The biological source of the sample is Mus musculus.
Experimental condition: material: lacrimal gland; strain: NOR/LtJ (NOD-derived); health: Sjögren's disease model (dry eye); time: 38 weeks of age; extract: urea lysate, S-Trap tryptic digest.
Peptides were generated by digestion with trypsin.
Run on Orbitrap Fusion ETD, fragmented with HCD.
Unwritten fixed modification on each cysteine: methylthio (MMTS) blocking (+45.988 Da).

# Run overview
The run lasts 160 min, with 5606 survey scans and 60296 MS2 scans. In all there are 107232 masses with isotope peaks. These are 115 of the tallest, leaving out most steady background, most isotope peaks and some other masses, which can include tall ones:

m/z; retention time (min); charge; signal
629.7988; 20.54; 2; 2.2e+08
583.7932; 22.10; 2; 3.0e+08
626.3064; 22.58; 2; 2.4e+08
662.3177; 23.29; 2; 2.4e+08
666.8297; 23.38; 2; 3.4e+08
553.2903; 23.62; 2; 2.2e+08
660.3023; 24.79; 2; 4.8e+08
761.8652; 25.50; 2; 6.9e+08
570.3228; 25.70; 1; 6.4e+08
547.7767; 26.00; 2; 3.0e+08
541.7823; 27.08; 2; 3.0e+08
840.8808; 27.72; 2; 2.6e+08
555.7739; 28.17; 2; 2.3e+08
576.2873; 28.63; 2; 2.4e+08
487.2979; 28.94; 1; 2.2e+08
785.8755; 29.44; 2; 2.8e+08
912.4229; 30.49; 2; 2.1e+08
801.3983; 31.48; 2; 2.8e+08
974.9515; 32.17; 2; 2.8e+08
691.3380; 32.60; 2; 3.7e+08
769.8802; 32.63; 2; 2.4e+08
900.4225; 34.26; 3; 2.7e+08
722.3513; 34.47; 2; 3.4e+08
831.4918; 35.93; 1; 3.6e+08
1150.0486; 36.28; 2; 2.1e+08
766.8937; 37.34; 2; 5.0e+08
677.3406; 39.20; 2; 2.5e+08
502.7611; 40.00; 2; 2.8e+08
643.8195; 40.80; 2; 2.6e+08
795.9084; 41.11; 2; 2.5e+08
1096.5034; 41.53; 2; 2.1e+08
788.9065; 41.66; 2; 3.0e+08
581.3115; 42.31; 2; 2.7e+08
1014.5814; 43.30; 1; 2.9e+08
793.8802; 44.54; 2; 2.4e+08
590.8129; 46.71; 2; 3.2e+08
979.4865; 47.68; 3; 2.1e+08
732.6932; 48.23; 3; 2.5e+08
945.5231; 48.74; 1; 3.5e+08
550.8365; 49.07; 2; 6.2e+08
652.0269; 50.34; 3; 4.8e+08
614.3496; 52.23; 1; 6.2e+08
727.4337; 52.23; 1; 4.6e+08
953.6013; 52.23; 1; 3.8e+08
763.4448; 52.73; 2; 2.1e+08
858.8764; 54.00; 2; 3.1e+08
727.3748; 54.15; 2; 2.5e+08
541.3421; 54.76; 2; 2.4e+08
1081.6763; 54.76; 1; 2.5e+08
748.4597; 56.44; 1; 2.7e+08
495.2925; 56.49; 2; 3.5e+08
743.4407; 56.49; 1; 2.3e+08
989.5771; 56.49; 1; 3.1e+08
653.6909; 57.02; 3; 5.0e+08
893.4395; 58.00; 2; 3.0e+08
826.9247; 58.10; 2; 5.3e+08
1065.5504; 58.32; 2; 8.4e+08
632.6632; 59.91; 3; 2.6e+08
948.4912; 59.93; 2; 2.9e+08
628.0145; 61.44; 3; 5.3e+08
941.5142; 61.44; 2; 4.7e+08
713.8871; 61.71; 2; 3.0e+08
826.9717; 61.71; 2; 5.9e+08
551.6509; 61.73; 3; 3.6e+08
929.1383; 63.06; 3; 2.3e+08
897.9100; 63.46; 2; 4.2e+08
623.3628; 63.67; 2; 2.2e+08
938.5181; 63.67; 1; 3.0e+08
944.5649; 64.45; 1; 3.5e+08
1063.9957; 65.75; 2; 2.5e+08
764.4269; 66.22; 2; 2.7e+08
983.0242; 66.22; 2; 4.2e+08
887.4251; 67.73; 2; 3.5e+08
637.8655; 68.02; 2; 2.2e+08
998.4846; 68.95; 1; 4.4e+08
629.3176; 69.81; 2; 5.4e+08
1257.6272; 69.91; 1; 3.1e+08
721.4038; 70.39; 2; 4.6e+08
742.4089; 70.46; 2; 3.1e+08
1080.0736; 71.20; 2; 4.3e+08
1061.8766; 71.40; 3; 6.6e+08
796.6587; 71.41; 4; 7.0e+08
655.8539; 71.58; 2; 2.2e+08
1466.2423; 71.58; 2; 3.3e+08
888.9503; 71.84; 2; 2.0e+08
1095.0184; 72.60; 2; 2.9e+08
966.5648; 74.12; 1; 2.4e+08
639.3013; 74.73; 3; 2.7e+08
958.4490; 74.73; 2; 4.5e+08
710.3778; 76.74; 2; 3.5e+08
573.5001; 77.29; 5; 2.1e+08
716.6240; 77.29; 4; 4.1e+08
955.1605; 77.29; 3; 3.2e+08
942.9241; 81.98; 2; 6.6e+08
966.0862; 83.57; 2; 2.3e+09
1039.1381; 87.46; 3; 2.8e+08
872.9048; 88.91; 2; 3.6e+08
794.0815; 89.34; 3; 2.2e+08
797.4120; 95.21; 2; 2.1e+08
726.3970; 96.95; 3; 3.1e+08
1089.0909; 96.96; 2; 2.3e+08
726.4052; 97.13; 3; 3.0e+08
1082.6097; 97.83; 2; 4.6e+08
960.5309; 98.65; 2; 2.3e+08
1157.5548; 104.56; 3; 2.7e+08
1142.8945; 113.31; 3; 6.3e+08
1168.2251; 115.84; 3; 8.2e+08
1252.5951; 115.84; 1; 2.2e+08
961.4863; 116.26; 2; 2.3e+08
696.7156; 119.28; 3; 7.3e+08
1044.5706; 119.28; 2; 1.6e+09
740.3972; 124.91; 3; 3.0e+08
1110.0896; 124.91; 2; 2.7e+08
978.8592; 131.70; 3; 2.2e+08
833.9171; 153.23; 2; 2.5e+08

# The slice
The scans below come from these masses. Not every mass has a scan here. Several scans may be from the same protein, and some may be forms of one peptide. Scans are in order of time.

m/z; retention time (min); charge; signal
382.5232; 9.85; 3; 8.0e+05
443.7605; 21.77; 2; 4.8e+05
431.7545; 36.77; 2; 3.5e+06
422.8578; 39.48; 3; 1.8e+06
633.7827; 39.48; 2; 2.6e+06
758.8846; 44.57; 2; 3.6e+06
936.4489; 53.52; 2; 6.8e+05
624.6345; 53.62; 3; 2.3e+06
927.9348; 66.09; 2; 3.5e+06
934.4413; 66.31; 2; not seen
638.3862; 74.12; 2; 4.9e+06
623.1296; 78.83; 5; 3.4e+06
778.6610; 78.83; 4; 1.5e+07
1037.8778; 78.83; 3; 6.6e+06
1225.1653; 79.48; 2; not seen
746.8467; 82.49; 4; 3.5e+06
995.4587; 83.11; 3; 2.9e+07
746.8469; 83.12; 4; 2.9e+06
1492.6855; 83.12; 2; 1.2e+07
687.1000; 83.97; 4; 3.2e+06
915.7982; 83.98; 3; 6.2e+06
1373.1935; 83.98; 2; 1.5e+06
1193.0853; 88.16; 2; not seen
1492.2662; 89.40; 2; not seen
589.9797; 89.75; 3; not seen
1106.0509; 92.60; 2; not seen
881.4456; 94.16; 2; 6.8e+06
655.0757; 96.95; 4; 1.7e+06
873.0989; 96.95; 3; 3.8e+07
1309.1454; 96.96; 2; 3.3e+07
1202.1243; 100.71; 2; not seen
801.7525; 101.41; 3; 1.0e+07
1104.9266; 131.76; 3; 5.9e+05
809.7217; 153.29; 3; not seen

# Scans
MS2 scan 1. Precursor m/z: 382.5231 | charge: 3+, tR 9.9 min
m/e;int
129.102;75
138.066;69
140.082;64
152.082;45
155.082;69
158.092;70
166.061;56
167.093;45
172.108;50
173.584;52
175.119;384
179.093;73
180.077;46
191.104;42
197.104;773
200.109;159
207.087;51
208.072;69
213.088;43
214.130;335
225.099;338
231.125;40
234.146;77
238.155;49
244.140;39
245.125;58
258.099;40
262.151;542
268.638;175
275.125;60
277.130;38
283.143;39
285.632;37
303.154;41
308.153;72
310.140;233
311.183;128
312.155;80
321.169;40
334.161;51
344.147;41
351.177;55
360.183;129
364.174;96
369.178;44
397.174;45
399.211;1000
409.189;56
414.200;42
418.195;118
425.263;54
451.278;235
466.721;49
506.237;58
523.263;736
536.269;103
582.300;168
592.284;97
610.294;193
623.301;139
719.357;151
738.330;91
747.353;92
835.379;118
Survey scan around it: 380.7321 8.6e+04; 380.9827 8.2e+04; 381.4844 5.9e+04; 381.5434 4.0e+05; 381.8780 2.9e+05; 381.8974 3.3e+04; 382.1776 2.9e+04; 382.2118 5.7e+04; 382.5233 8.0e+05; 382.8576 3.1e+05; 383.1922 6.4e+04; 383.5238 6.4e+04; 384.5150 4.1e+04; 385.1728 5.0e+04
ID: GRPPDSHHSR [almost certain]
Protein: Serine/arginine-rich splicing factor 2 (Srsf2, Q62093)
Peak labels: y1 = 175.119 | y2 = 262.151 | y3 = 399.211 | y3^2+ = 200.109 | y4 = 536.269 | y4^2+ = 268.638 | y5 = 623.301 | y5^2+ = 312.155 | y6 = 738.330 | y7 = 835.379 | y7^2+ = 418.195 | y8^2+ = 466.721 | b2 = 214.130 | b3 = 311.183 | b5 = 523.263 | b6 = 610.294 | b7 = 747.353 | y1-NH3 = 158.092 | y2-H2O = 244.140 | y2-NH3 = 245.125 | y3-H2O^2+ = 191.104 | y7-H2O^2+ = 409.189 | b2-NH3 = 197.104 | b5-NH3 = 506.237 | b6-H2O = 592.284 | a6 = 582.300 | a7 = 719.357 | internal SH-H2O = 207.087 | internal PD = 213.088 | internal SH = 225.099 | internal HH = 275.125 | internal PPD = 310.140 | internal PPDS = 397.174

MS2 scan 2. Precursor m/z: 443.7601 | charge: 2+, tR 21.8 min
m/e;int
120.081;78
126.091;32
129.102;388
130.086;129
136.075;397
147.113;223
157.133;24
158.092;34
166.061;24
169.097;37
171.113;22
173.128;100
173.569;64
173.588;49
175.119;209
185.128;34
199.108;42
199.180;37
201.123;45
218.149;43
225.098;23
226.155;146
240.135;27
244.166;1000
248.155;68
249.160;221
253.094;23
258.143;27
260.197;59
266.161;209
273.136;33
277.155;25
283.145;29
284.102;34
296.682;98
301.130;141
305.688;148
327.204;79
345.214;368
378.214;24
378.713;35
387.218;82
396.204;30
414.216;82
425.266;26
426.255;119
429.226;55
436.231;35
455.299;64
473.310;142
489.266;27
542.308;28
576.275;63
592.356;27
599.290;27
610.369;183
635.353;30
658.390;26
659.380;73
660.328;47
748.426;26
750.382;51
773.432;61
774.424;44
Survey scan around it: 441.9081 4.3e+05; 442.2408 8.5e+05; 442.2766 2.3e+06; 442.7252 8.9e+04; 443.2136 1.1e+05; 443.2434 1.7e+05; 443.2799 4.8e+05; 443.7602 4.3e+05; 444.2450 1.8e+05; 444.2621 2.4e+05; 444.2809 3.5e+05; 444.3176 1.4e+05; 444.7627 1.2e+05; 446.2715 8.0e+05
ID: LYHKPTK [almost certain]
Protein: Histo-blood group ABO system transferase (Abo, P38649)
Peak labels: y1 = 147.113 | y3 = 345.214 | y4 = 473.310 | y5 = 610.369 | y5^2+ = 305.688 | y6 = 773.432 | y6^2+ = 387.218 | b2 = 277.155 | b3 = 414.216 | b4 = 542.308 | y1-H2O = 129.102 | y1-NH3 = 130.086 | y3-H2O = 327.204 | y4-H2O = 455.299 | y5-H2O = 592.356 | y5-H2O^2+ = 296.682 | y6-H2O^2+ = 378.214 | b3-H2O = 396.204 | a2 = 249.160 | internal YHK = 429.226 | imm(Y) = 136.075

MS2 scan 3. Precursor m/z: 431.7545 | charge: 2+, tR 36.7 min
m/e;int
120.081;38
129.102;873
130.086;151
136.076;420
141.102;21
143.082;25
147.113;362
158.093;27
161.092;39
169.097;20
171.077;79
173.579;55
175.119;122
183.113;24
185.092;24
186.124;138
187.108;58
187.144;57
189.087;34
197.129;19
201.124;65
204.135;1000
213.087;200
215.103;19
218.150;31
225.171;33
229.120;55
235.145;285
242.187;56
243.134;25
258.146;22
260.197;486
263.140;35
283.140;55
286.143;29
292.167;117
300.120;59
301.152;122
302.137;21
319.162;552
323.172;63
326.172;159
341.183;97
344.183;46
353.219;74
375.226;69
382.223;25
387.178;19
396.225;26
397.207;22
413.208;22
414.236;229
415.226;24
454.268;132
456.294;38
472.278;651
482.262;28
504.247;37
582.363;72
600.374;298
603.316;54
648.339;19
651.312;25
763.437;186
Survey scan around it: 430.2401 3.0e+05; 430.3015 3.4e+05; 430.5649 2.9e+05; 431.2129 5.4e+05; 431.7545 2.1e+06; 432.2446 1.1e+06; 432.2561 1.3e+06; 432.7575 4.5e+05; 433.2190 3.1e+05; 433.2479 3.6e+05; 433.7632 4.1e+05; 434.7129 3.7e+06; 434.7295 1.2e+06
ID: LTEKMLK [less likely]
Protein: Uncharacterized protein C8orf48 homolog (Q3TTJ4), if the peptide is right
Peak labels: y1 = 147.113 | y2 = 260.197 | b3 = 344.183 | b4 = 472.278 | b5 = 603.316 | y1-H2O = 129.102 | y1-NH3 = 130.086 | y2-H2O = 242.187 | b2-H2O = 197.129 | b3-H2O = 326.172 | b4-H2O = 454.268 | a2 = 187.144

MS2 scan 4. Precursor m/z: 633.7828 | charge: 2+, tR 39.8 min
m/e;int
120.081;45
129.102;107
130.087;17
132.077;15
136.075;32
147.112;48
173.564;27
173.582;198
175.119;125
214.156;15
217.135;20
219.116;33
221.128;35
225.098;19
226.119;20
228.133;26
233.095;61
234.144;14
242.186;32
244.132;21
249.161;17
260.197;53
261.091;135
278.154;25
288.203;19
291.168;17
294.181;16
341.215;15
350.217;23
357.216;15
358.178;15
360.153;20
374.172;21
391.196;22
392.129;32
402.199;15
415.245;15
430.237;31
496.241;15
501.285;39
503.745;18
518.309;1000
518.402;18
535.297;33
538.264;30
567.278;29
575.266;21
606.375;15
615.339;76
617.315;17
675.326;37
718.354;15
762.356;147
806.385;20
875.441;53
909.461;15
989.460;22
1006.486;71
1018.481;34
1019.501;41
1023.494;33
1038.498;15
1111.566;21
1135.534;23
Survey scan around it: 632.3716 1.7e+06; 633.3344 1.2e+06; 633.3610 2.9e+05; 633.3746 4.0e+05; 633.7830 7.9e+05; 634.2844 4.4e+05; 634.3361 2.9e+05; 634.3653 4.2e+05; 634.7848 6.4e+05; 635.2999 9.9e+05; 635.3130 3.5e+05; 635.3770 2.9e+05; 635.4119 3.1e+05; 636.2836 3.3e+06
ID: MEMISHFSER [almost certain]
Protein: Histo-blood group ABO system transferase (Abo, P38649)
Peak labels: y1 = 175.119 | y3 = 391.196 | y4 = 538.264 | y5 = 675.326 | y6 = 762.356 | y7 = 875.441 | y8 = 1006.486 | y8^2+ = 503.745 | y9 = 1135.534 | b2 = 261.091 | b3 = 392.129 | y3-NH3 = 374.172 | y8-NH3 = 989.460 | a2 = 233.095 | imm(F) = 120.081

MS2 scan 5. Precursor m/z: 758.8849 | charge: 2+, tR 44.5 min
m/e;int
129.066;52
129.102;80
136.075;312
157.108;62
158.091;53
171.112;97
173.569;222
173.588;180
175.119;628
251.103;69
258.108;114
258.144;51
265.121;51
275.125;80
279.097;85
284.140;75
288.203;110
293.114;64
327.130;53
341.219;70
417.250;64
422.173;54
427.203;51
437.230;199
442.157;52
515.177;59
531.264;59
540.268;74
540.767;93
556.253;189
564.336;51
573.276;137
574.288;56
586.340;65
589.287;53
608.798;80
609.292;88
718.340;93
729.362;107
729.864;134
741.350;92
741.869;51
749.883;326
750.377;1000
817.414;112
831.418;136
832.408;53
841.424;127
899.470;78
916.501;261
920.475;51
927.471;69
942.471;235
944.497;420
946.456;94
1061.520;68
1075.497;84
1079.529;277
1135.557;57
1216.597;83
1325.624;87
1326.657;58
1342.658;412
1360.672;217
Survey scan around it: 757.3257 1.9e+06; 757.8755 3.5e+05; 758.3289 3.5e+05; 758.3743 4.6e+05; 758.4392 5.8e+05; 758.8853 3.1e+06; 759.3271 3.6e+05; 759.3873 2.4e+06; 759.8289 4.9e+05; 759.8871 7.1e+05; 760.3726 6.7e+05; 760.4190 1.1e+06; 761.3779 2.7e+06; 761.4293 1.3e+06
ID: RPQSQAYIPWDR [almost certain]
Protein: Histo-blood group ABO system transferase (Abo, P38649)
Peak labels: y1 = 175.119 | y4 = 573.276 | y7 = 920.475 | y9 = 1135.557 | y11 = 1360.672 | b7 = 831.418 | b8 = 944.497 | b11 = 1342.658 | y1-H2O = 157.108 | y1-NH3 = 158.091 | y4-NH3 = 556.253 | y6-NH3 = 832.408 | b8-NH3 = 927.471 | b11-NH3 = 1325.624 | a8 = 916.501 | precursor-H2O^2+ = 749.883 | precursor-NH3^2+ = 750.377 | internal PW = 284.140 | imm(Y) = 136.075

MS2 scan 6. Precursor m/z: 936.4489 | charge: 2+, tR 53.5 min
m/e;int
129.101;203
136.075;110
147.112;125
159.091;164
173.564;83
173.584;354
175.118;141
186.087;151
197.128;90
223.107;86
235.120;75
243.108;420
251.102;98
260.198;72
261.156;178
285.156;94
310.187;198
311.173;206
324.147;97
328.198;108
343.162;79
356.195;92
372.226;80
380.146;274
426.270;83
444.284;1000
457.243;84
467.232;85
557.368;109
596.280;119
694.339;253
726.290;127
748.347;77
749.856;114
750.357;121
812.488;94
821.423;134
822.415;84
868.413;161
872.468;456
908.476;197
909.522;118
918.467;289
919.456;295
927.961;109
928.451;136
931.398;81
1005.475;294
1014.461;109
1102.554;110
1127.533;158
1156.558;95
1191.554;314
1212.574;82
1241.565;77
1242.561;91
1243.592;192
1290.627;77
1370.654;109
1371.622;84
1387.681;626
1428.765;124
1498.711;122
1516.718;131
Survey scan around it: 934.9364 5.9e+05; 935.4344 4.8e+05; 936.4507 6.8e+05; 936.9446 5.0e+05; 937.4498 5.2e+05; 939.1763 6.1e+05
ID: ANGIEPVWHDESYLNK [almost certain]
Protein: Histo-blood group ABO system transferase (Abo, P38649)
Peak labels: y1 = 147.112 | y2 = 261.156 | y7 = 868.413 | y8 = 1005.475 | y9 = 1191.554 | y9^2+ = 596.280 | y10 = 1290.627 | y11 = 1387.681 | y11^2+ = 694.339 | y12 = 1516.718 | b2 = 186.087 | b3 = 243.108 | b4 = 356.195 | y11-NH3 = 1370.654 | y12-H2O = 1498.711 | y12-H2O^2+ = 749.856 | y12-NH3^2+ = 750.357 | b5-H2O = 467.232 | a4 = 328.198 | precursor-NH3^2+ = 927.961 | internal NGI = 285.156 | internal ESY = 380.146 | imm(Y) = 136.075 | imm(W) = 159.091

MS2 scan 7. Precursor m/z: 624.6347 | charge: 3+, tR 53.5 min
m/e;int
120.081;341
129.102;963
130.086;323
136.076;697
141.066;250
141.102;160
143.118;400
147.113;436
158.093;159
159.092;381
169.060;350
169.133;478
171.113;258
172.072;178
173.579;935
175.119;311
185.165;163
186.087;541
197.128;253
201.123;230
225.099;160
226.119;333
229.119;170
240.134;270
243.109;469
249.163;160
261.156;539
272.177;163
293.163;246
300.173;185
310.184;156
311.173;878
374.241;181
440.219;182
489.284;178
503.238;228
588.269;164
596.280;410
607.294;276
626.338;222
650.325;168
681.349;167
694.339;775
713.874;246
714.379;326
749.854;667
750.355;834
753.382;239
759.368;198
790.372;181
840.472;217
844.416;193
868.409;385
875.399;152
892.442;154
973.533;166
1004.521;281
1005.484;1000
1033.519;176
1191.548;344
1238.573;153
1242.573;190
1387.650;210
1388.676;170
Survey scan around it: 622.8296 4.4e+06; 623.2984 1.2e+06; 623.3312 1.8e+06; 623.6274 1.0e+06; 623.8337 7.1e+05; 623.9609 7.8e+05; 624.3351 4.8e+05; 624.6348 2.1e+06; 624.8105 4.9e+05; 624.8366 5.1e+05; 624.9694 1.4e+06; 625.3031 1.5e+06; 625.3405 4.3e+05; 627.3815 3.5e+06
The same neutral mass as scan 6, in a different charge state and at about the same time. Recurring here: that scan's b2, b3, y1, y2, y7, y9, y9^2+ and y11^2+.
ID: ANGIEPVWHDESYLNK [almost certain]
Protein: Histo-blood group ABO system transferase (Abo, P38649)
Peak labels: y1 = 147.113 | y2 = 261.156 | y3 = 374.241 | y6 = 753.382 | y7 = 868.409 | y8^2+ = 503.238 | y9 = 1191.548 | y9^2+ = 596.280 | y11 = 1387.650 | y11^2+ = 694.339 | b2 = 186.087 | b3 = 243.109 | b7 = 681.349 | y1-H2O = 129.102 | y1-NH3 = 130.086 | y12-H2O^2+ = 749.854 | y12-NH3^2+ = 750.355 | b2-NH3 = 169.060 | b3-H2O = 225.099 | a2 = 158.093 | internal GI-CO = 143.118 | internal PV-CO = 169.133 | internal GI = 171.113 | internal NG = 172.072 | internal PV = 197.128 | imm(Y) = 136.076 | imm(W) = 159.092

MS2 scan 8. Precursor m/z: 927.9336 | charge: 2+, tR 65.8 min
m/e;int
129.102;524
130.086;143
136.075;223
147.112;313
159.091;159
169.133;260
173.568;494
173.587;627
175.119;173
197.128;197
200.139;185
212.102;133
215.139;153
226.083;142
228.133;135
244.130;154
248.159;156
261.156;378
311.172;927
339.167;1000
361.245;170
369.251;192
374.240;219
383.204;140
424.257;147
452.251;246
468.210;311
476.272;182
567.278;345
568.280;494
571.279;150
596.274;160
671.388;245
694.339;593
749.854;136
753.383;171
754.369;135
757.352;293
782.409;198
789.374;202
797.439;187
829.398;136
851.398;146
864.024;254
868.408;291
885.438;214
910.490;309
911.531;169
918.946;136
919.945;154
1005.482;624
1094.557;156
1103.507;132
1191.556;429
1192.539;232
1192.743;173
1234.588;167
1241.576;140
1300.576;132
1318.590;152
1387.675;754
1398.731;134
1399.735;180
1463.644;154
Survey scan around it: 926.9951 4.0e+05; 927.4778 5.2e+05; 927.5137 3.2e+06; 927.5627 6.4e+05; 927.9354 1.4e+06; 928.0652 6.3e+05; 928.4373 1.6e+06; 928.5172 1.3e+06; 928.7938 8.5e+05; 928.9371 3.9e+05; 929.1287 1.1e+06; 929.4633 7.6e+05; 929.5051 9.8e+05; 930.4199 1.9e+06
Relative to scan 7, the neutral mass is about 17.03 Da lighter. Shared peaks include that scan's y2, y3, y6, y7, y9, y9^2+, y11 and y11^2+. Moved by the same mass: scan 7's b3 to 226.083.
ID: AN[Ammonia-loss]GIEPVWHDESYLNK [more likely than not]
Protein: Histo-blood group ABO system transferase (Abo, P38649), if the peptide is right
Peak labels: y1 = 147.112 | y2 = 261.156 | y3 = 374.240 | y6 = 753.383 | y7 = 868.408 | y8 = 1005.482 | y9 = 1191.556 | y9^2+ = 596.274 | y11 = 1387.675 | y11^2+ = 694.339 | b3 = 226.083 | b4 = 339.167 | b5 = 468.210 | b12 = 1318.590 | y1-H2O = 129.102 | y1-NH3 = 130.086 | y2-NH3 = 244.130 | y12-H2O^2+ = 749.854 | b12-H2O = 1300.576 | b13-H2O = 1463.644 | a4 = 311.172 | precursor-H2O^2+ = 918.946 | internal PV-CO = 169.133 | internal PV = 197.128 | internal LN-CO = 200.139 | internal LN = 228.133 | imm(Y) = 136.075 | imm(W) = 159.091

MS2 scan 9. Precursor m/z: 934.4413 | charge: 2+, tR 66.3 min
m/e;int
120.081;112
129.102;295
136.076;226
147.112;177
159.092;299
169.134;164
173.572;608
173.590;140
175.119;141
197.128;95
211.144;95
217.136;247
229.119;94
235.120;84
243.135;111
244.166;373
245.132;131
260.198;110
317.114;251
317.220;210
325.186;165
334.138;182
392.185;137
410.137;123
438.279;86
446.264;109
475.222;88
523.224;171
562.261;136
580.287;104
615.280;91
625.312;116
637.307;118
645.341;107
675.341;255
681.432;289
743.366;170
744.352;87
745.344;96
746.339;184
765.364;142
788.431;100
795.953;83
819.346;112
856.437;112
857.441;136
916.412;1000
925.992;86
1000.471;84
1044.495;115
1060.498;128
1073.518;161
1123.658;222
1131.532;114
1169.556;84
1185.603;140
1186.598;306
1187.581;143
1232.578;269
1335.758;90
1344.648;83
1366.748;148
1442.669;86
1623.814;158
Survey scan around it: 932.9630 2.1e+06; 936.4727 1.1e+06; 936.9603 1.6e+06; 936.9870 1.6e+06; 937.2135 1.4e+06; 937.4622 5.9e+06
ID: IMYDLTSKPPGTTEWE [almost certain]
Protein: GMP synthase [glutamine-hydrolyzing] (Gmps, Q3THK7)
Peak labels: y2 = 334.138 | y7 = 819.346 | y8 = 916.412 | y9 = 1044.495 | y10 = 1131.532 | y11 = 1232.578 | b2 = 245.132 | b4 = 523.224 | y13-H2O = 1442.669 | b11-H2O = 1185.603 | b11-NH3 = 1186.598 | a2 = 217.136 | internal MYD = 410.137 | imm(Y) = 136.076 | imm(W) = 159.092

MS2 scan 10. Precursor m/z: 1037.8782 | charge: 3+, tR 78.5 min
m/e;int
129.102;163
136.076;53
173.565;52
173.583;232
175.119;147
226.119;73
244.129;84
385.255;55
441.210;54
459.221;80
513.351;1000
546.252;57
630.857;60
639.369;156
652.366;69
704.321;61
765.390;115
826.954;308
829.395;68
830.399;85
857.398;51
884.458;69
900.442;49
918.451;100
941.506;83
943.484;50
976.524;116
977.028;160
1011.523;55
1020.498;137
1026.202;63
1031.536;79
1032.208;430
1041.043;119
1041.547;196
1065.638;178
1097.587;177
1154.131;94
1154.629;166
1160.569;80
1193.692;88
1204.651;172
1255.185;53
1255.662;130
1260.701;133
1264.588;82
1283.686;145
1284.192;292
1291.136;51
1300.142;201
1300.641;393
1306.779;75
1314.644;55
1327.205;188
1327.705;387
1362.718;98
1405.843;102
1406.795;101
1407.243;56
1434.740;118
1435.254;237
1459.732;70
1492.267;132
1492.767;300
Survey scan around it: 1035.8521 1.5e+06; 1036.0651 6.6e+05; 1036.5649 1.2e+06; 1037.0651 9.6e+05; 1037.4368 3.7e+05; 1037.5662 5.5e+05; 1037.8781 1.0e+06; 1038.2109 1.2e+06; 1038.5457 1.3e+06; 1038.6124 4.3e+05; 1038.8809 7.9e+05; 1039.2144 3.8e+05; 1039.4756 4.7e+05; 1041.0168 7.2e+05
ID: KDGSASGTTLLEALDCILPPTRPTDKPLR [almost certain]
Protein: Elongation factor 1-alpha 1 (Eef1a1, P10126)
Peak labels: y1 = 175.119 | y3 = 385.255 | y4 = 513.351 | y11^2+ = 639.369 | y14^2+ = 826.954 | y15^2+ = 884.458 | y17^2+ = 976.524 | y18^2+ = 1041.043 | y19^2+ = 1097.587 | y20^2+ = 1154.131 | y21^2+ = 1204.651 | y22^2+ = 1255.185 | y23^2+ = 1283.686 | y24^2+ = 1327.205 | y25^2+ = 1362.718 | y27^2+ = 1434.740 | y28^2+ = 1492.267 | b2 = 244.129 | b5 = 459.221 | b6 = 546.252 | b8 = 704.321 | b10 = 918.451 | b11 = 1031.536 | b12 = 1160.569 | b15 = 1459.732 | b25^2+ = 1300.142 | y11-NH3 = 1260.701 | y11-NH3^2+ = 630.857 | b2-H2O = 226.119 | b5-H2O = 441.210 | b10-H2O = 900.442 | b25-H2O^2+ = 1291.136 | precursor-NH3^3+ = 1032.208 | internal PTDKPL = 652.366 | y17^2+ M+1 = 977.028 | y18^2+ M+1 = 1041.547 | y20^2+ M+1 = 1154.629 | y23^2+ M+1 = 1284.192 | b25^2+ M+1 = 1300.641 | y24^2+ M+1 = 1327.705 | y27^2+ M+1 = 1435.254 | y28^2+ M+1 = 1492.767

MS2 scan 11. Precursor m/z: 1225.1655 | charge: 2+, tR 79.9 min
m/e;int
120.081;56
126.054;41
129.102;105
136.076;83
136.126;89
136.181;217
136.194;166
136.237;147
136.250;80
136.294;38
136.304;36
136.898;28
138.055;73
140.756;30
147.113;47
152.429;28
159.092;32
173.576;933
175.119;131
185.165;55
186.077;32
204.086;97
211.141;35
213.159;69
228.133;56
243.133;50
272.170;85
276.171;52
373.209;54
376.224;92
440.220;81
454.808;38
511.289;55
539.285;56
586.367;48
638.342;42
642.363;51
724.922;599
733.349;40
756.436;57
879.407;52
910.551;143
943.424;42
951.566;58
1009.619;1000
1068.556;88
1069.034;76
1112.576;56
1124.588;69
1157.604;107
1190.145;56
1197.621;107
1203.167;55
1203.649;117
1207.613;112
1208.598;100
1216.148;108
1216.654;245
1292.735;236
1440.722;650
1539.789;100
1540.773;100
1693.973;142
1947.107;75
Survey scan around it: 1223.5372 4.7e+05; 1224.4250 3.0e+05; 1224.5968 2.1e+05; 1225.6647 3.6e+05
ID: VIYYVFTDRPADVPQVILGAGR [highly likely]
Protein: Histo-blood group ABO system transferase (Abo, P38649)
Peak labels: y1 = 175.119 | y6 = 586.367 | y9 = 910.551 | y10 = 1009.619 | y13 = 1292.735 | y14^2+ = 724.922 | b2 = 213.159 | b3 = 376.224 | b4 = 539.285 | b9 = 1157.604 | b12 = 1440.722 | b13 = 1539.789 | a2 = 185.165 | a4 = 511.289 | precursor-NH3^2+ = 1216.654 | internal QV = 228.133 | internal IYY = 440.220 | imm(F) = 120.081 | imm(Y) = 136.076

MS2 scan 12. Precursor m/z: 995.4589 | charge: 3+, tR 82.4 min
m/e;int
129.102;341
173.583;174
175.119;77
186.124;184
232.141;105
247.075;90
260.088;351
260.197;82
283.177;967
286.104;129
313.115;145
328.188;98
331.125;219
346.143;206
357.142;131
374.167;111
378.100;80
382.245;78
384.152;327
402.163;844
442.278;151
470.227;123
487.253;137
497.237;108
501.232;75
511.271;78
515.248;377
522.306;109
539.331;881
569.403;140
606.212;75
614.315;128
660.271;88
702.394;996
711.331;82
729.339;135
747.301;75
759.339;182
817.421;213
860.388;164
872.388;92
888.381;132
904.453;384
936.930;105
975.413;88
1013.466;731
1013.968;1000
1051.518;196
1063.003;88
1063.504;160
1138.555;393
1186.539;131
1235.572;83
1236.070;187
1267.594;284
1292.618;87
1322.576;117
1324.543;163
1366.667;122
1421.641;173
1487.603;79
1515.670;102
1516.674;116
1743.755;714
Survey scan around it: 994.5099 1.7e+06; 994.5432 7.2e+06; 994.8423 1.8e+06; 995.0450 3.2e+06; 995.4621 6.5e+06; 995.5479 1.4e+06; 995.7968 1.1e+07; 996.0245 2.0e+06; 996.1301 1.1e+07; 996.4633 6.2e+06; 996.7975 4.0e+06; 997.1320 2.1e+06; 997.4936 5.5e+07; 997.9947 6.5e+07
ID: SGDAAIVDMVPGKPMCVESFSDYPPLGR [almost certain]
Protein: Elongation factor 1-alpha 1 (Eef1a1, P10126)
Peak labels: y1 = 175.119 | y2 = 232.141 | y4 = 442.278 | y5 = 539.331 | y6 = 702.394 | y7 = 817.421 | y8 = 904.453 | y9 = 1051.518 | y10 = 1138.555 | y11 = 1267.594 | y12 = 1366.667 | y13 = 1515.670 | y15 = 1743.755 | y15^2+ = 872.388 | y18^2+ = 1013.466 | y19^2+ = 1063.003 | y22^2+ = 1235.572 | b3 = 260.088 | b4 = 331.125 | b5 = 402.163 | b6 = 515.248 | b7 = 614.315 | b8 = 729.339 | b9 = 860.388 | y5-NH3 = 522.306 | b4-H2O = 313.115 | b5-H2O = 384.152 | b6-H2O = 497.237 | b8-H2O = 711.331 | a5 = 374.167 | a6 = 487.253 | internal GK = 186.124 | internal DM = 247.075 | internal PGK = 283.177 | internal IVD = 328.188 | internal VDM = 346.143 | internal PMC = 378.100 | internal VPGK = 382.245 | internal PGKPM = 511.271 | internal PMCVE = 606.212 | internal PGKPMC = 660.271 | y18^2+ M+1 = 1013.968 | y19^2+ M+1 = 1063.504 | y22^2+ M+1 = 1236.070 | y13 M+1 = 1516.674

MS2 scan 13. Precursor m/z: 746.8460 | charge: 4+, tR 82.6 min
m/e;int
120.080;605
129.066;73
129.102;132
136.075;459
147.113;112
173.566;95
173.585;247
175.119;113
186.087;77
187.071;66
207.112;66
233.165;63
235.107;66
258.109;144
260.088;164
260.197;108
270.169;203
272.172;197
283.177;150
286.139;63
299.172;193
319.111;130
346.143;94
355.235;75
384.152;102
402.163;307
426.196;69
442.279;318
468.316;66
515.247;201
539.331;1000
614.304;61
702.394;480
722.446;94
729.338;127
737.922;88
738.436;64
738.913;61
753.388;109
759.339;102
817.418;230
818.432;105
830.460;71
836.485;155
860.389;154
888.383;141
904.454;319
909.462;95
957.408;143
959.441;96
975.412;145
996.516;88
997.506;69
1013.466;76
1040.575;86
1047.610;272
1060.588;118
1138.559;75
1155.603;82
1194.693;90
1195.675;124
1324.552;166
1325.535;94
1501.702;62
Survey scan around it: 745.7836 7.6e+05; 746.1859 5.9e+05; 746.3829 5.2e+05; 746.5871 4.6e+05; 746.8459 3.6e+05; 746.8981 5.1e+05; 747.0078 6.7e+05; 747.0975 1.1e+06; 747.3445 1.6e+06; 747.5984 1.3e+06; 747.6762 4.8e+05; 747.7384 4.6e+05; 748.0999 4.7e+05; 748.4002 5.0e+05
The same neutral mass as scan 12, at another charge and at about the same time. Recurring here: that scan's y1, y4, y5, y6, y7, y8, y10 and y18^2+.
ID: SGDAAIVDMVPGKPMCVESFSDYPPLGR [almost certain]
Protein: Elongation factor 1-alpha 1 (Eef1a1, P10126)
Peak labels: y1 = 175.119 | y4 = 442.279 | y5 = 539.331 | y5^2+ = 270.169 | y6 = 702.394 | y7 = 817.418 | y8 = 904.454 | y10 = 1138.559 | y18^2+ = 1013.466 | b3 = 260.088 | b5 = 402.163 | b6 = 515.247 | b8 = 729.338 | b9 = 860.389 | b10 = 959.441 | b5-H2O = 384.152 | internal DA = 187.071 | internal SF-CO = 207.112 | internal SF = 235.107 | internal DAA = 258.109 | internal PGK = 283.177 | internal VDM = 346.143 | internal AAIV = 355.235 | imm(F) = 120.080 | imm(Y) = 136.075

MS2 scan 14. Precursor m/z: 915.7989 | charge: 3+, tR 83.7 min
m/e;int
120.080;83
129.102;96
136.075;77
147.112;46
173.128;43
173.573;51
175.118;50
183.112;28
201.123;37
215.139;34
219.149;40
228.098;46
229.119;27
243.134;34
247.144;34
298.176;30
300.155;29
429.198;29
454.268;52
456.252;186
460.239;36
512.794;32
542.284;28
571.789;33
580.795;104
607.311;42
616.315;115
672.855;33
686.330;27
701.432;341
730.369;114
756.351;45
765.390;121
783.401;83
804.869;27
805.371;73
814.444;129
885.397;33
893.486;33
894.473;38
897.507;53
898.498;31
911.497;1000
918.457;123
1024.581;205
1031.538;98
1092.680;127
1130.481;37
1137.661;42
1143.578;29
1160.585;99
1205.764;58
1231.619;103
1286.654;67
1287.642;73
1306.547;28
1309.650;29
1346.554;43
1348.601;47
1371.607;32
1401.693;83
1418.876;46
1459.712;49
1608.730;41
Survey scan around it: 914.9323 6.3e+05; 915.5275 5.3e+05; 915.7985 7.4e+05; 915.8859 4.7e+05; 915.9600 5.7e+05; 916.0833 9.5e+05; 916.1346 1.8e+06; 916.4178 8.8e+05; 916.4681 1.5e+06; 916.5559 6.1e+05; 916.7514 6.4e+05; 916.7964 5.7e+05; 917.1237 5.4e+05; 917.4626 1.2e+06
Against scan 10, the neutral mass is about 366.24 Da lighter. The peaks in common include scan 10's b10, b11 and b12. Shifted by that mass, divided by the ion's charge: that scan's y4 to 147.112 (y1 here), y11^2+ to 456.252 (y8^2+ here).
ID: KDGSASGTTLLEALDCILPPTRPTDK [almost certain]
Protein: Elongation factor 1-alpha 1 (Eef1a1, P10126)
Peak labels: y1 = 147.112 | y4 = 460.239 | y7 = 814.444 | y8 = 911.497 | y8^2+ = 456.252 | y9 = 1024.581 | y9^2+ = 512.794 | y10 = 1137.661 | y11 = 1286.654 | y12 = 1401.693 | b9 = 805.371 | b10 = 918.457 | b11 = 1031.538 | b12 = 1160.585 | b12^2+ = 580.795 | b13 = 1231.619 | b13^2+ = 616.315 | b14^2+ = 672.855 | b15^2+ = 730.369 | b16 = 1608.730 | b16^2+ = 804.869 | b22^2+ = 1143.578 | y1-H2O = 129.102 | y8-H2O = 893.486 | y8-NH3 = 894.473 | b12-H2O^2+ = 571.789 | b13-H2O^2+ = 607.311 | internal LD-CO = 201.123 | internal TL = 215.139 | internal LD = 229.119 | internal LE = 243.134 | internal ALD = 300.155 | internal EALD = 429.198

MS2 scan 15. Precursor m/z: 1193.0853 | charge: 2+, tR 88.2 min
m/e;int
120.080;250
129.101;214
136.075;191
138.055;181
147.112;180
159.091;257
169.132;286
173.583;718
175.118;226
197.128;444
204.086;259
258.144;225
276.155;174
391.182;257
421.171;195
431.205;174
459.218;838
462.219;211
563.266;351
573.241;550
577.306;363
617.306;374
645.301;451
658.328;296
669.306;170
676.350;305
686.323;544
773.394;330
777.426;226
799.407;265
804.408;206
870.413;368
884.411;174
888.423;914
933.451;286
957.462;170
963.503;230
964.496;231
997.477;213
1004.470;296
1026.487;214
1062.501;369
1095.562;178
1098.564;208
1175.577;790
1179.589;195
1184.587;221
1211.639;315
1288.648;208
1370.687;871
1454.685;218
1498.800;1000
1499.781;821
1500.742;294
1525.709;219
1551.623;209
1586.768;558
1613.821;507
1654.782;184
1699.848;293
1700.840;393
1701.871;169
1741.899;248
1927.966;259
ID: QEYVVIQAAEDLAATSGDSVYR [highly likely]
Protein: Glutamyl aminopeptidase (Enpep, P16406)
Peak labels: y1 = 175.118 | y8 = 884.411 | y10 = 1026.487 | y14 = 1454.685 | y15 = 1525.709 | y18^2+ = 933.451 | b3 = 421.171 | precursor-NH3^2+ = 1184.587 | imm(Y) = 136.075

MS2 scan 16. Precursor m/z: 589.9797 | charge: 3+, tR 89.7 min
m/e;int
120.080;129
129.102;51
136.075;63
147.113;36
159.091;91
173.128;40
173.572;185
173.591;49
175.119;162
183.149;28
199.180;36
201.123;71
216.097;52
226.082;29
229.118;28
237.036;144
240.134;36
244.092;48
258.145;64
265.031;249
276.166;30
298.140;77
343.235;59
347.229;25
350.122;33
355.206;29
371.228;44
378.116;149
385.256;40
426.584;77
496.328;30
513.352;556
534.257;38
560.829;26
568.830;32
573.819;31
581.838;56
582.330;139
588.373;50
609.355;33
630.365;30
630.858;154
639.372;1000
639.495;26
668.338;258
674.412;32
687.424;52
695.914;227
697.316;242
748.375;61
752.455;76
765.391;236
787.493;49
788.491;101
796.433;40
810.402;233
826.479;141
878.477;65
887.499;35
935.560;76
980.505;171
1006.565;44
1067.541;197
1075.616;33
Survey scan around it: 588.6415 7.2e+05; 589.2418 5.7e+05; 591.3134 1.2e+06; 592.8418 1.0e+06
Against scan 10, this peptide measures about 1343.70 Da lighter. Shared peaks include scan 10's y1, y3, y4 and y11^2+.
ID: DCILPPTRPTDKPLR [almost certain]
Protein: Elongation factor 1-alpha 1 (Eef1a1, P10126)
Peak labels: y1 = 175.119 | y3 = 385.256 | y4 = 513.352 | y7 = 826.479 | y11^2+ = 639.372 | y12^2+ = 695.914 | y13^2+ = 752.455 | b2 = 265.031 | b3 = 378.116 | y4-NH3 = 496.328 | y10-H2O^2+ = 581.838 | y10-NH3^2+ = 582.330 | y11-H2O^2+ = 630.365 | y11-NH3^2+ = 630.858 | a2 = 237.036 | a3 = 350.122 | internal PTRPTD = 668.338

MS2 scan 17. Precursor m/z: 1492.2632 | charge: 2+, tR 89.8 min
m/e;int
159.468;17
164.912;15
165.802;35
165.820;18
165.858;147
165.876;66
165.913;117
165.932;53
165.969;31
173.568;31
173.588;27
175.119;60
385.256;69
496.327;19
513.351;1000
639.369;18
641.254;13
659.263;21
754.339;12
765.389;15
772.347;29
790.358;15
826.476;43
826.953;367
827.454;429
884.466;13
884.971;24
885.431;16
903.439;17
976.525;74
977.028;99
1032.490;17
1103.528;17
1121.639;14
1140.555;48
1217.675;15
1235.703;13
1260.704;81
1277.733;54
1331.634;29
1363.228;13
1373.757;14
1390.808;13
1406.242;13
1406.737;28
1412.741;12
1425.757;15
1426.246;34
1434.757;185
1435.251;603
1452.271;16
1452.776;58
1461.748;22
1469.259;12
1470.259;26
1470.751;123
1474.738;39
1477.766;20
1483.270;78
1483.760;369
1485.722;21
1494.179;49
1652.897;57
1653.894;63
Against scan 10, the neutral mass is about 128.10 Da lighter. Shared peaks include that scan's y1, y3, y4, y14^2+, y15^2+, y17^2+ and y27^2+. Moved by the same mass: that scan's b10 to 790.358 (b9 here), b11 to 903.439 (b10 here), b12 to 1032.490 (b11 here), b15 to 1331.634 (b14 here).
ID: DGSASGTTLLEALDCILPPTRPTDKPLR [almost certain]
Protein: Elongation factor 1-alpha 1 (Eef1a1, P10126)
Peak labels: y1 = 175.119 | y3 = 385.256 | y4 = 513.351 | y7 = 826.476 | y11 = 1277.733 | y12 = 1390.808 | y14 = 1652.897 | y14^2+ = 826.953 | y15^2+ = 884.466 | y17^2+ = 976.525 | y26^2+ = 1406.242 | y27^2+ = 1434.757 | b9 = 790.358 | b10 = 903.439 | b11 = 1032.490 | b12 = 1103.528 | b14 = 1331.634 | y4-NH3 = 496.327 | y11-NH3 = 1260.704 | y27-H2O^2+ = 1425.757 | y27-NH3^2+ = 1426.246 | b8-H2O = 659.263 | b9-H2O = 772.347 | b10-H2O = 885.431 | precursor-H2O^2+ = 1483.270 | precursor-NH3^2+ = 1483.760 | y14^2+ M+1 = 827.454 | y15^2+ M+1 = 884.971 | y17^2+ M+1 = 977.028 | y26^2+ M+1 = 1406.737 | y27^2+ M+1 = 1435.251 | y14 M+1 = 1653.894

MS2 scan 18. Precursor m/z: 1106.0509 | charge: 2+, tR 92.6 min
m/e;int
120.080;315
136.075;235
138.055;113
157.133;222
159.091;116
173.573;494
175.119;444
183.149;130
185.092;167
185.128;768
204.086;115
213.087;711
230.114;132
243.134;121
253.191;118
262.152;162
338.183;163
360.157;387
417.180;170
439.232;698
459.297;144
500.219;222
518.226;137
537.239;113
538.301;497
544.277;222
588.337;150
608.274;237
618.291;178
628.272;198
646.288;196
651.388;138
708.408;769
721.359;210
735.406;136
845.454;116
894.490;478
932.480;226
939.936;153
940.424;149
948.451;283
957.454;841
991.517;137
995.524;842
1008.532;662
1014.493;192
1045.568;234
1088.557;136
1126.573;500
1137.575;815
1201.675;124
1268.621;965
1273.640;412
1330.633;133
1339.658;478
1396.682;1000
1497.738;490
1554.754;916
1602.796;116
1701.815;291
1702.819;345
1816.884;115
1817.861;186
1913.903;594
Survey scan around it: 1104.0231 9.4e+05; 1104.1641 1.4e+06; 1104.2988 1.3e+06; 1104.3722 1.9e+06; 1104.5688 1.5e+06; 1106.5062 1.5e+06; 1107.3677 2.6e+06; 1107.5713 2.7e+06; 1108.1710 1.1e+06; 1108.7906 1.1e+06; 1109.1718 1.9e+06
ID: IAIPDFGTGAMENWGLVTYR [almost certain]
Protein: Glutamyl aminopeptidase (Enpep, P16406)
Peak labels: y1 = 175.119 | y2 = 338.183 | y3 = 439.232 | y4 = 538.301 | y5 = 651.388 | y6 = 708.408 | y7 = 894.490 | y8 = 1008.532 | y9 = 1137.575 | y10 = 1268.621 | y11 = 1339.658 | y12 = 1396.682 | y13 = 1497.738 | y14 = 1554.754 | y15 = 1701.815 | y17 = 1913.903 | y17^2+ = 957.454 | b2 = 185.128 | y8-NH3 = 991.517 | y17-H2O^2+ = 948.451 | a2 = 157.133 | internal PD-CO = 185.092 | internal PD = 213.087 | internal TGA = 230.114 | internal PDF = 360.157 | internal PDFG = 417.180 | internal PDFGT = 518.226 | imm(F) = 120.080 | imm(Y) = 136.075 | imm(W) = 159.091 | y15 M+1 = 1702.819
Likely interfering peptide: MSNYDTDLFMPYFEAIQK, 2+, precursor 1107.00. Ions: y4 = 459.297 | y5 = 588.337 | y6 = 735.406 | y8 = 995.524 | y9 = 1126.573 | y10 = 1273.640 | y13 = 1602.796

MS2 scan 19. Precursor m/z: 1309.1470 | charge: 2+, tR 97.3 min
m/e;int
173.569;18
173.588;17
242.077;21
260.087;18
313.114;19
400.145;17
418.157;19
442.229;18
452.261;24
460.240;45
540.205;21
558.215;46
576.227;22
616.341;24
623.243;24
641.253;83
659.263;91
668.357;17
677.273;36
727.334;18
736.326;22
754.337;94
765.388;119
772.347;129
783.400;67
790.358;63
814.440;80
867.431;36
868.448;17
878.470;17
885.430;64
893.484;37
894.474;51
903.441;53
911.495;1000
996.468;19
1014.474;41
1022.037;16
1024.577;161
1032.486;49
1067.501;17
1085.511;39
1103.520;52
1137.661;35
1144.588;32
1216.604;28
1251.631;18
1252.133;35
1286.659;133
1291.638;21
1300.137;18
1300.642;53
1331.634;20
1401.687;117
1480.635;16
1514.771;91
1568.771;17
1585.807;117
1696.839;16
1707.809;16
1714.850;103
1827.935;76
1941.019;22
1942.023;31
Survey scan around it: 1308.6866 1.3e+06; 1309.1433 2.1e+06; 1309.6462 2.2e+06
Relative to scan 14, the neutral mass is about 128.10 Da lighter. Recurring here: scan 14's y4, y7, y8, y9, y10, y11 and y12. Shifted by that mass: scan 14's b9 to 677.273 (b8 here), b10 to 790.358 (b9 here), b11 to 903.441 (b10 here), b12 to 1032.486 (b11 here), b13 to 1103.520 (b12 here).
ID: DGSASGTTLLEALDCILPPTRPTDK [almost certain]
Protein: Elongation factor 1-alpha 1 (Eef1a1, P10126)
Peak labels: y4 = 460.240 | y5 = 616.341 | y7 = 814.440 | y8 = 911.495 | y9 = 1024.577 | y10 = 1137.661 | y11 = 1286.659 | y12 = 1401.687 | y13 = 1514.771 | y14 = 1585.807 | y15 = 1714.850 | y16 = 1827.935 | y17 = 1941.019 | y24^2+ = 1251.631 | b3 = 260.087 | b5 = 418.157 | b7 = 576.227 | b8 = 677.273 | b9 = 790.358 | b10 = 903.441 | b11 = 1032.486 | b12 = 1103.520 | b13 = 1216.604 | b14 = 1331.634 | b15 = 1480.635 | y4-H2O = 442.229 | y8-H2O = 893.484 | y8-NH3 = 894.474 | y14-NH3 = 1568.771 | y15-H2O = 1696.839 | b3-H2O = 242.077 | b4-H2O = 313.114 | b5-H2O = 400.145 | b7-H2O = 558.215 | b8-H2O = 659.263 | b9-H2O = 772.347 | b10-H2O = 885.430 | b11-H2O = 1014.474 | b12-H2O = 1085.511 | precursor-H2O^2+ = 1300.137 | precursor-NH3^2+ = 1300.642 | internal PPTR = 452.261 | y24^2+ M+1 = 1252.133 | y17 M+1 = 1942.023

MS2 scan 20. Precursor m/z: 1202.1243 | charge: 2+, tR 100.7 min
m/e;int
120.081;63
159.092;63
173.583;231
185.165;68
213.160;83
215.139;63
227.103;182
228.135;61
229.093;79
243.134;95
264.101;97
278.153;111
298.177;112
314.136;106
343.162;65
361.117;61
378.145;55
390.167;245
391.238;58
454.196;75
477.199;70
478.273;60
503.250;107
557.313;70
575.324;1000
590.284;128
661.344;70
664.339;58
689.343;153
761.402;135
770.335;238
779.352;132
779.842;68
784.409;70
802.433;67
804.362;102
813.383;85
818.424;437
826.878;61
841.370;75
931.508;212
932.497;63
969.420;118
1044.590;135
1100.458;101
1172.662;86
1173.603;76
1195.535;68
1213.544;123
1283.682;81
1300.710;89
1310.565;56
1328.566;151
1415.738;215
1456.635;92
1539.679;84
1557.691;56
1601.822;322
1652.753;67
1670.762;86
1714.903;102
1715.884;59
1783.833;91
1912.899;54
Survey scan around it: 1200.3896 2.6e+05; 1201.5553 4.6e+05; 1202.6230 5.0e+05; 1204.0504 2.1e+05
ID: VLSPEYLWDQQLLGWPSIMK [almost certain]
Protein: Histo-blood group ABO system transferase (Abo, P38649)
Peak labels: y2 = 278.153 | y3 = 391.238 | y4 = 478.273 | y5 = 575.324 | y6 = 761.402 | y7 = 818.424 | y8 = 931.508 | y9 = 1044.590 | y10 = 1172.662 | y11 = 1300.710 | y12 = 1415.738 | y13 = 1601.822 | y14 = 1714.903 | b2 = 213.160 | b7 = 802.433 | y5-H2O = 557.313 | y11-NH3 = 1283.682 | a2 = 185.165 | internal PE = 227.103 | internal LSP = 298.177 | internal SPE = 314.136 | internal PEY = 390.167 | internal SPEY = 477.199 | internal PEYL = 503.250 | internal PEYLWD = 804.362 | imm(W) = 159.092
Likely interfering peptide: EENLSMHQMLDQTLLELNNM, 2+, precursor 1202.05. Ions: y2 = 264.101 | y3 = 378.145 | b9 = 1100.458 | b10 = 1213.544 | b11 = 1328.566 | b14 = 1670.762 | b15 = 1783.833

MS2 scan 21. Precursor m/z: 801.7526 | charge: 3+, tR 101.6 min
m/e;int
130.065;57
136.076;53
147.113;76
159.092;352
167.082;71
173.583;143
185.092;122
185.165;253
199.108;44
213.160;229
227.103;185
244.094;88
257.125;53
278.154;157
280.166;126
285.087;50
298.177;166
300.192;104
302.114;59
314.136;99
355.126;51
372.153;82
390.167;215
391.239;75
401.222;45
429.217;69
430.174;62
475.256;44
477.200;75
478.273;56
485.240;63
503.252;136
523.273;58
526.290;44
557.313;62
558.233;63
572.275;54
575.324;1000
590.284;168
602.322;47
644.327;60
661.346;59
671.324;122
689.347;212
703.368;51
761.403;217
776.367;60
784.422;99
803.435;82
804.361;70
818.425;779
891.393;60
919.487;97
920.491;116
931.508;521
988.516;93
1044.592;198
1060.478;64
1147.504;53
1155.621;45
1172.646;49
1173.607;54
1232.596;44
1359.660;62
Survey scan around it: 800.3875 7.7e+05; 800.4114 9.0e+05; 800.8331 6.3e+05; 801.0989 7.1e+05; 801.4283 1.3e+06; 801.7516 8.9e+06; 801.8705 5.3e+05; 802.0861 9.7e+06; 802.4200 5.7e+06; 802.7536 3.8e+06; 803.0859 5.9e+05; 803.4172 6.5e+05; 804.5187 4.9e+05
The same neutral mass as scan 20, in a different charge state. Recurring here: that scan's y3, y4, y5, y6, y7, y8, y9 and y10.
ID: VLSPEYLWDQQLLGWPSIMK [almost certain]
Protein: Histo-blood group ABO system transferase (Abo, P38649)
Peak labels: y1 = 147.113 | y2 = 278.154 | y3 = 391.239 | y4 = 478.273 | y5 = 575.324 | y6 = 761.403 | y7 = 818.425 | y8 = 931.508 | y9 = 1044.592 | y10 = 1172.646 | b2 = 213.160 | b3 = 300.192 | b5 = 526.290 | b6 = 689.347 | b8 = 988.516 | b11 = 1359.660 | y5-H2O = 557.313 | y10-NH3 = 1155.621 | b7-H2O = 784.422 | a2 = 185.165 | internal SP-H2O = 167.082 | internal SP = 185.092 | internal PE-CO = 199.108 | internal PE = 227.103 | internal DQ = 244.094 | internal QQ = 257.125 | internal LSP-H2O = 280.166 | internal LSP = 298.177 | internal WD = 302.114 | internal SPE = 314.136 | internal DQQ = 372.153 | internal PEY = 390.167 | internal PSIM = 429.217 | internal WDQ = 430.174 | internal SPEY = 477.200 | internal DQQL = 485.240 | internal PEYL = 503.252 | internal WDQQ = 558.233 | internal PEYLWD = 804.361 | imm(Y) = 136.076 | imm(W) = 159.092

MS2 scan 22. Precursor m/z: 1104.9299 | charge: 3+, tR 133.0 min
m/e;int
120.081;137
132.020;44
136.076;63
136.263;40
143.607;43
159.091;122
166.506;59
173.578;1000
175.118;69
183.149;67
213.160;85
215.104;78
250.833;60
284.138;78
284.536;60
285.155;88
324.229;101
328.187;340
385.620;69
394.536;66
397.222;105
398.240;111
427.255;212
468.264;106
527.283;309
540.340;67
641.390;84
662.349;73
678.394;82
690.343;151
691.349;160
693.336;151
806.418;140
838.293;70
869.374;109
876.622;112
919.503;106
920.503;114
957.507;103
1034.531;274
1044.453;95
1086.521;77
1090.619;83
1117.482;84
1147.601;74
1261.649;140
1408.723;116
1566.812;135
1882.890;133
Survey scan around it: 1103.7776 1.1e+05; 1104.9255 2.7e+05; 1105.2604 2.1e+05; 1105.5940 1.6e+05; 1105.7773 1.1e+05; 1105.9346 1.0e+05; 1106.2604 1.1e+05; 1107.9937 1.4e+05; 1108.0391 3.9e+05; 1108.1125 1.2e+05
ID: DVLVLTPWLAPIIWEGTFNIDILNEQFR [almost certain]
Protein: Histo-blood group ABO system transferase (Abo, P38649)
Peak labels: y1 = 175.118 | y5 = 693.336 | y6 = 806.418 | y7 = 919.503 | y8 = 1034.531 | y9 = 1147.601 | y10 = 1261.649 | y11 = 1408.723 | y13 = 1566.812 | b2 = 215.104 | b3 = 328.187 | b4 = 427.255 | b5 = 540.340 | b6 = 641.390 | b10-H2O = 1090.619 | internal PII = 324.229 | internal PWL = 397.222 | internal PWLA = 468.264 | internal PWLAPI = 678.394 | imm(F) = 120.081 | imm(W) = 159.091 | y7 M+1 = 920.503

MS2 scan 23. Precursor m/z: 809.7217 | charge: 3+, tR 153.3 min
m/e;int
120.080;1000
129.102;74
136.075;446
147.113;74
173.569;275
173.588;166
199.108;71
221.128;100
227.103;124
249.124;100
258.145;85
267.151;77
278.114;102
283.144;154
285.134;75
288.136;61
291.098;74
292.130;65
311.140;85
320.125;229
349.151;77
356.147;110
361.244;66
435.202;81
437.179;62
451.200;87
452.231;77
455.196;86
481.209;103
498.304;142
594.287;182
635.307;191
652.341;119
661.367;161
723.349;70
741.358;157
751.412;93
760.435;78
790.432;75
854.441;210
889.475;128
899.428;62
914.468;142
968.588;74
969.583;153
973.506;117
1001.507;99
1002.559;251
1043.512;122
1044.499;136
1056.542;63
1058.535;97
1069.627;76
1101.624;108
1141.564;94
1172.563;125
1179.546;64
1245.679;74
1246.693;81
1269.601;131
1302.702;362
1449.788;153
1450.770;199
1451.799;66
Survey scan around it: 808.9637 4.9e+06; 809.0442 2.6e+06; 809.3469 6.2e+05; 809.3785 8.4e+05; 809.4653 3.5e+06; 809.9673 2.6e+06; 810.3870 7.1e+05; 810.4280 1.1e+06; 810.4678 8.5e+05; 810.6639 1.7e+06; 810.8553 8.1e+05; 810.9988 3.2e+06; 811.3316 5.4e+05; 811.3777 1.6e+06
ID: GDFYYGGAFFGGSVLEVYHLTK [highly likely]
Protein: Histo-blood group ABO system transferase (Abo, P38649)
Peak labels: y1 = 147.113 | y3 = 361.244 | y4 = 498.304 | y5 = 661.367 | y6 = 760.435 | y7 = 889.475 | y8 = 1002.559 | y9 = 1101.624 | y11 = 1245.679 | y12 = 1302.702 | y13 = 1449.788 | b3 = 320.125 | y1-H2O = 129.102 | y16-NH3^2+ = 854.441 | a3 = 292.130 | internal YGG = 278.114 | internal FY-CO = 283.144 | internal FY = 311.140 | internal YGGA = 349.151 | imm(F) = 120.080 | imm(Y) = 136.075 | y11 M+1 = 1246.693

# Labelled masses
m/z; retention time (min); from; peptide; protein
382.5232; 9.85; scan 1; GRPPDSHHSR; Srsf2
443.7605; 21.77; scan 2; LYHKPTK; Abo
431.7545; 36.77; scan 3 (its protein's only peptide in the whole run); LTEKMLK (only a guess); Uncharacterized protein C8orf48 homolog (Q3TTJ4), if the peptide is right (rests on one peptide)
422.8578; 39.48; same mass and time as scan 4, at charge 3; MEMISHFSER; Abo
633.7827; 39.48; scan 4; MEMISHFSER; Abo
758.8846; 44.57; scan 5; RPQSQAYIPWDR; Abo
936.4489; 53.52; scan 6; ANGIEPVWHDESYLNK; Abo
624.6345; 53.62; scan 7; ANGIEPVWHDESYLNK; Abo
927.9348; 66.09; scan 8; AN[Ammonia-loss]GIEPVWHDESYLNK (uncertain); Abo, if the peptide is right
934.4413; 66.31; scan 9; IMYDLTSKPPGTTEWE; Gmps
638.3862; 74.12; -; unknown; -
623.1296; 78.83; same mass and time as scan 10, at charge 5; KDGSASGTTLLEALDCILPPTRPTDKPLR; Eef1a1
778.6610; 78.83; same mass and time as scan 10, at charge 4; KDGSASGTTLLEALDCILPPTRPTDKPLR; Eef1a1
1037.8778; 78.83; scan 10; KDGSASGTTLLEALDCILPPTRPTDKPLR; Eef1a1
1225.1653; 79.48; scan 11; VIYYVFTDRPADVPQVILGAGR; Abo
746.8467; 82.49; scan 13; SGDAAIVDMVPGKPMCVESFSDYPPLGR; Eef1a1
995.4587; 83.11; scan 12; SGDAAIVDMVPGKPMCVESFSDYPPLGR; Eef1a1
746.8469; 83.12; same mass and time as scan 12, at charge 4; SGDAAIVDMVPGKPMCVESFSDYPPLGR; Eef1a1
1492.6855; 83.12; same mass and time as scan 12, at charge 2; SGDAAIVDMVPGKPMCVESFSDYPPLGR; Eef1a1
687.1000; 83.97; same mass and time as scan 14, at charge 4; KDGSASGTTLLEALDCILPPTRPTDK; Eef1a1
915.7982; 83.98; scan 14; KDGSASGTTLLEALDCILPPTRPTDK; Eef1a1
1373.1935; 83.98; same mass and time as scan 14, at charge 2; KDGSASGTTLLEALDCILPPTRPTDK; Eef1a1
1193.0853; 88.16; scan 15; QEYVVIQAAEDLAATSGDSVYR; Enpep
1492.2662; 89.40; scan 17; DGSASGTTLLEALDCILPPTRPTDKPLR; Eef1a1
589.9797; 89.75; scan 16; DCILPPTRPTDKPLR; Eef1a1
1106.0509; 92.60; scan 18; IAIPDFGTGAMENWGLVTYR; Enpep
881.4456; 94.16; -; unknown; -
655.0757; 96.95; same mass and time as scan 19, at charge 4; DGSASGTTLLEALDCILPPTRPTDK; Eef1a1
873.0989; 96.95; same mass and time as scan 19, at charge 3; DGSASGTTLLEALDCILPPTRPTDK; Eef1a1
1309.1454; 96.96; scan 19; DGSASGTTLLEALDCILPPTRPTDK; Eef1a1
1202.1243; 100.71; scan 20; VLSPEYLWDQQLLGWPSIMK; Abo
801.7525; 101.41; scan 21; VLSPEYLWDQQLLGWPSIMK; Abo
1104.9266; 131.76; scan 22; DVLVLTPWLAPIIWEGTFNIDILNEQFR; Abo
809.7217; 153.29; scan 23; GDFYYGGAFFGGSVLEVYHLTK; Abo

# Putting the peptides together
- Scans 2, 4, 5, 6, 7, 11, 20, 21, 22 and 23: 8 peptides of Histo-blood group ABO system transferase (Abo, P38649). These scans cover residues 62-89, 126-147, 168-177, 228-261, 272-287 and 290-316 of its 332 residues. Scan 8 may belong here too.
- Scans 10, 12, 13, 14, 16, 17 and 19: 6 peptides of Elongation factor 1-alpha 1 (Eef1a1, P10126). These scans cover residues 219-247 and 396-423 of its 462 residues.
- Scans 15 and 18: 2 peptides of Glutamyl aminopeptidase (Enpep, P16406). These scans cover residues 158-179 and 341-360 of its 945 residues.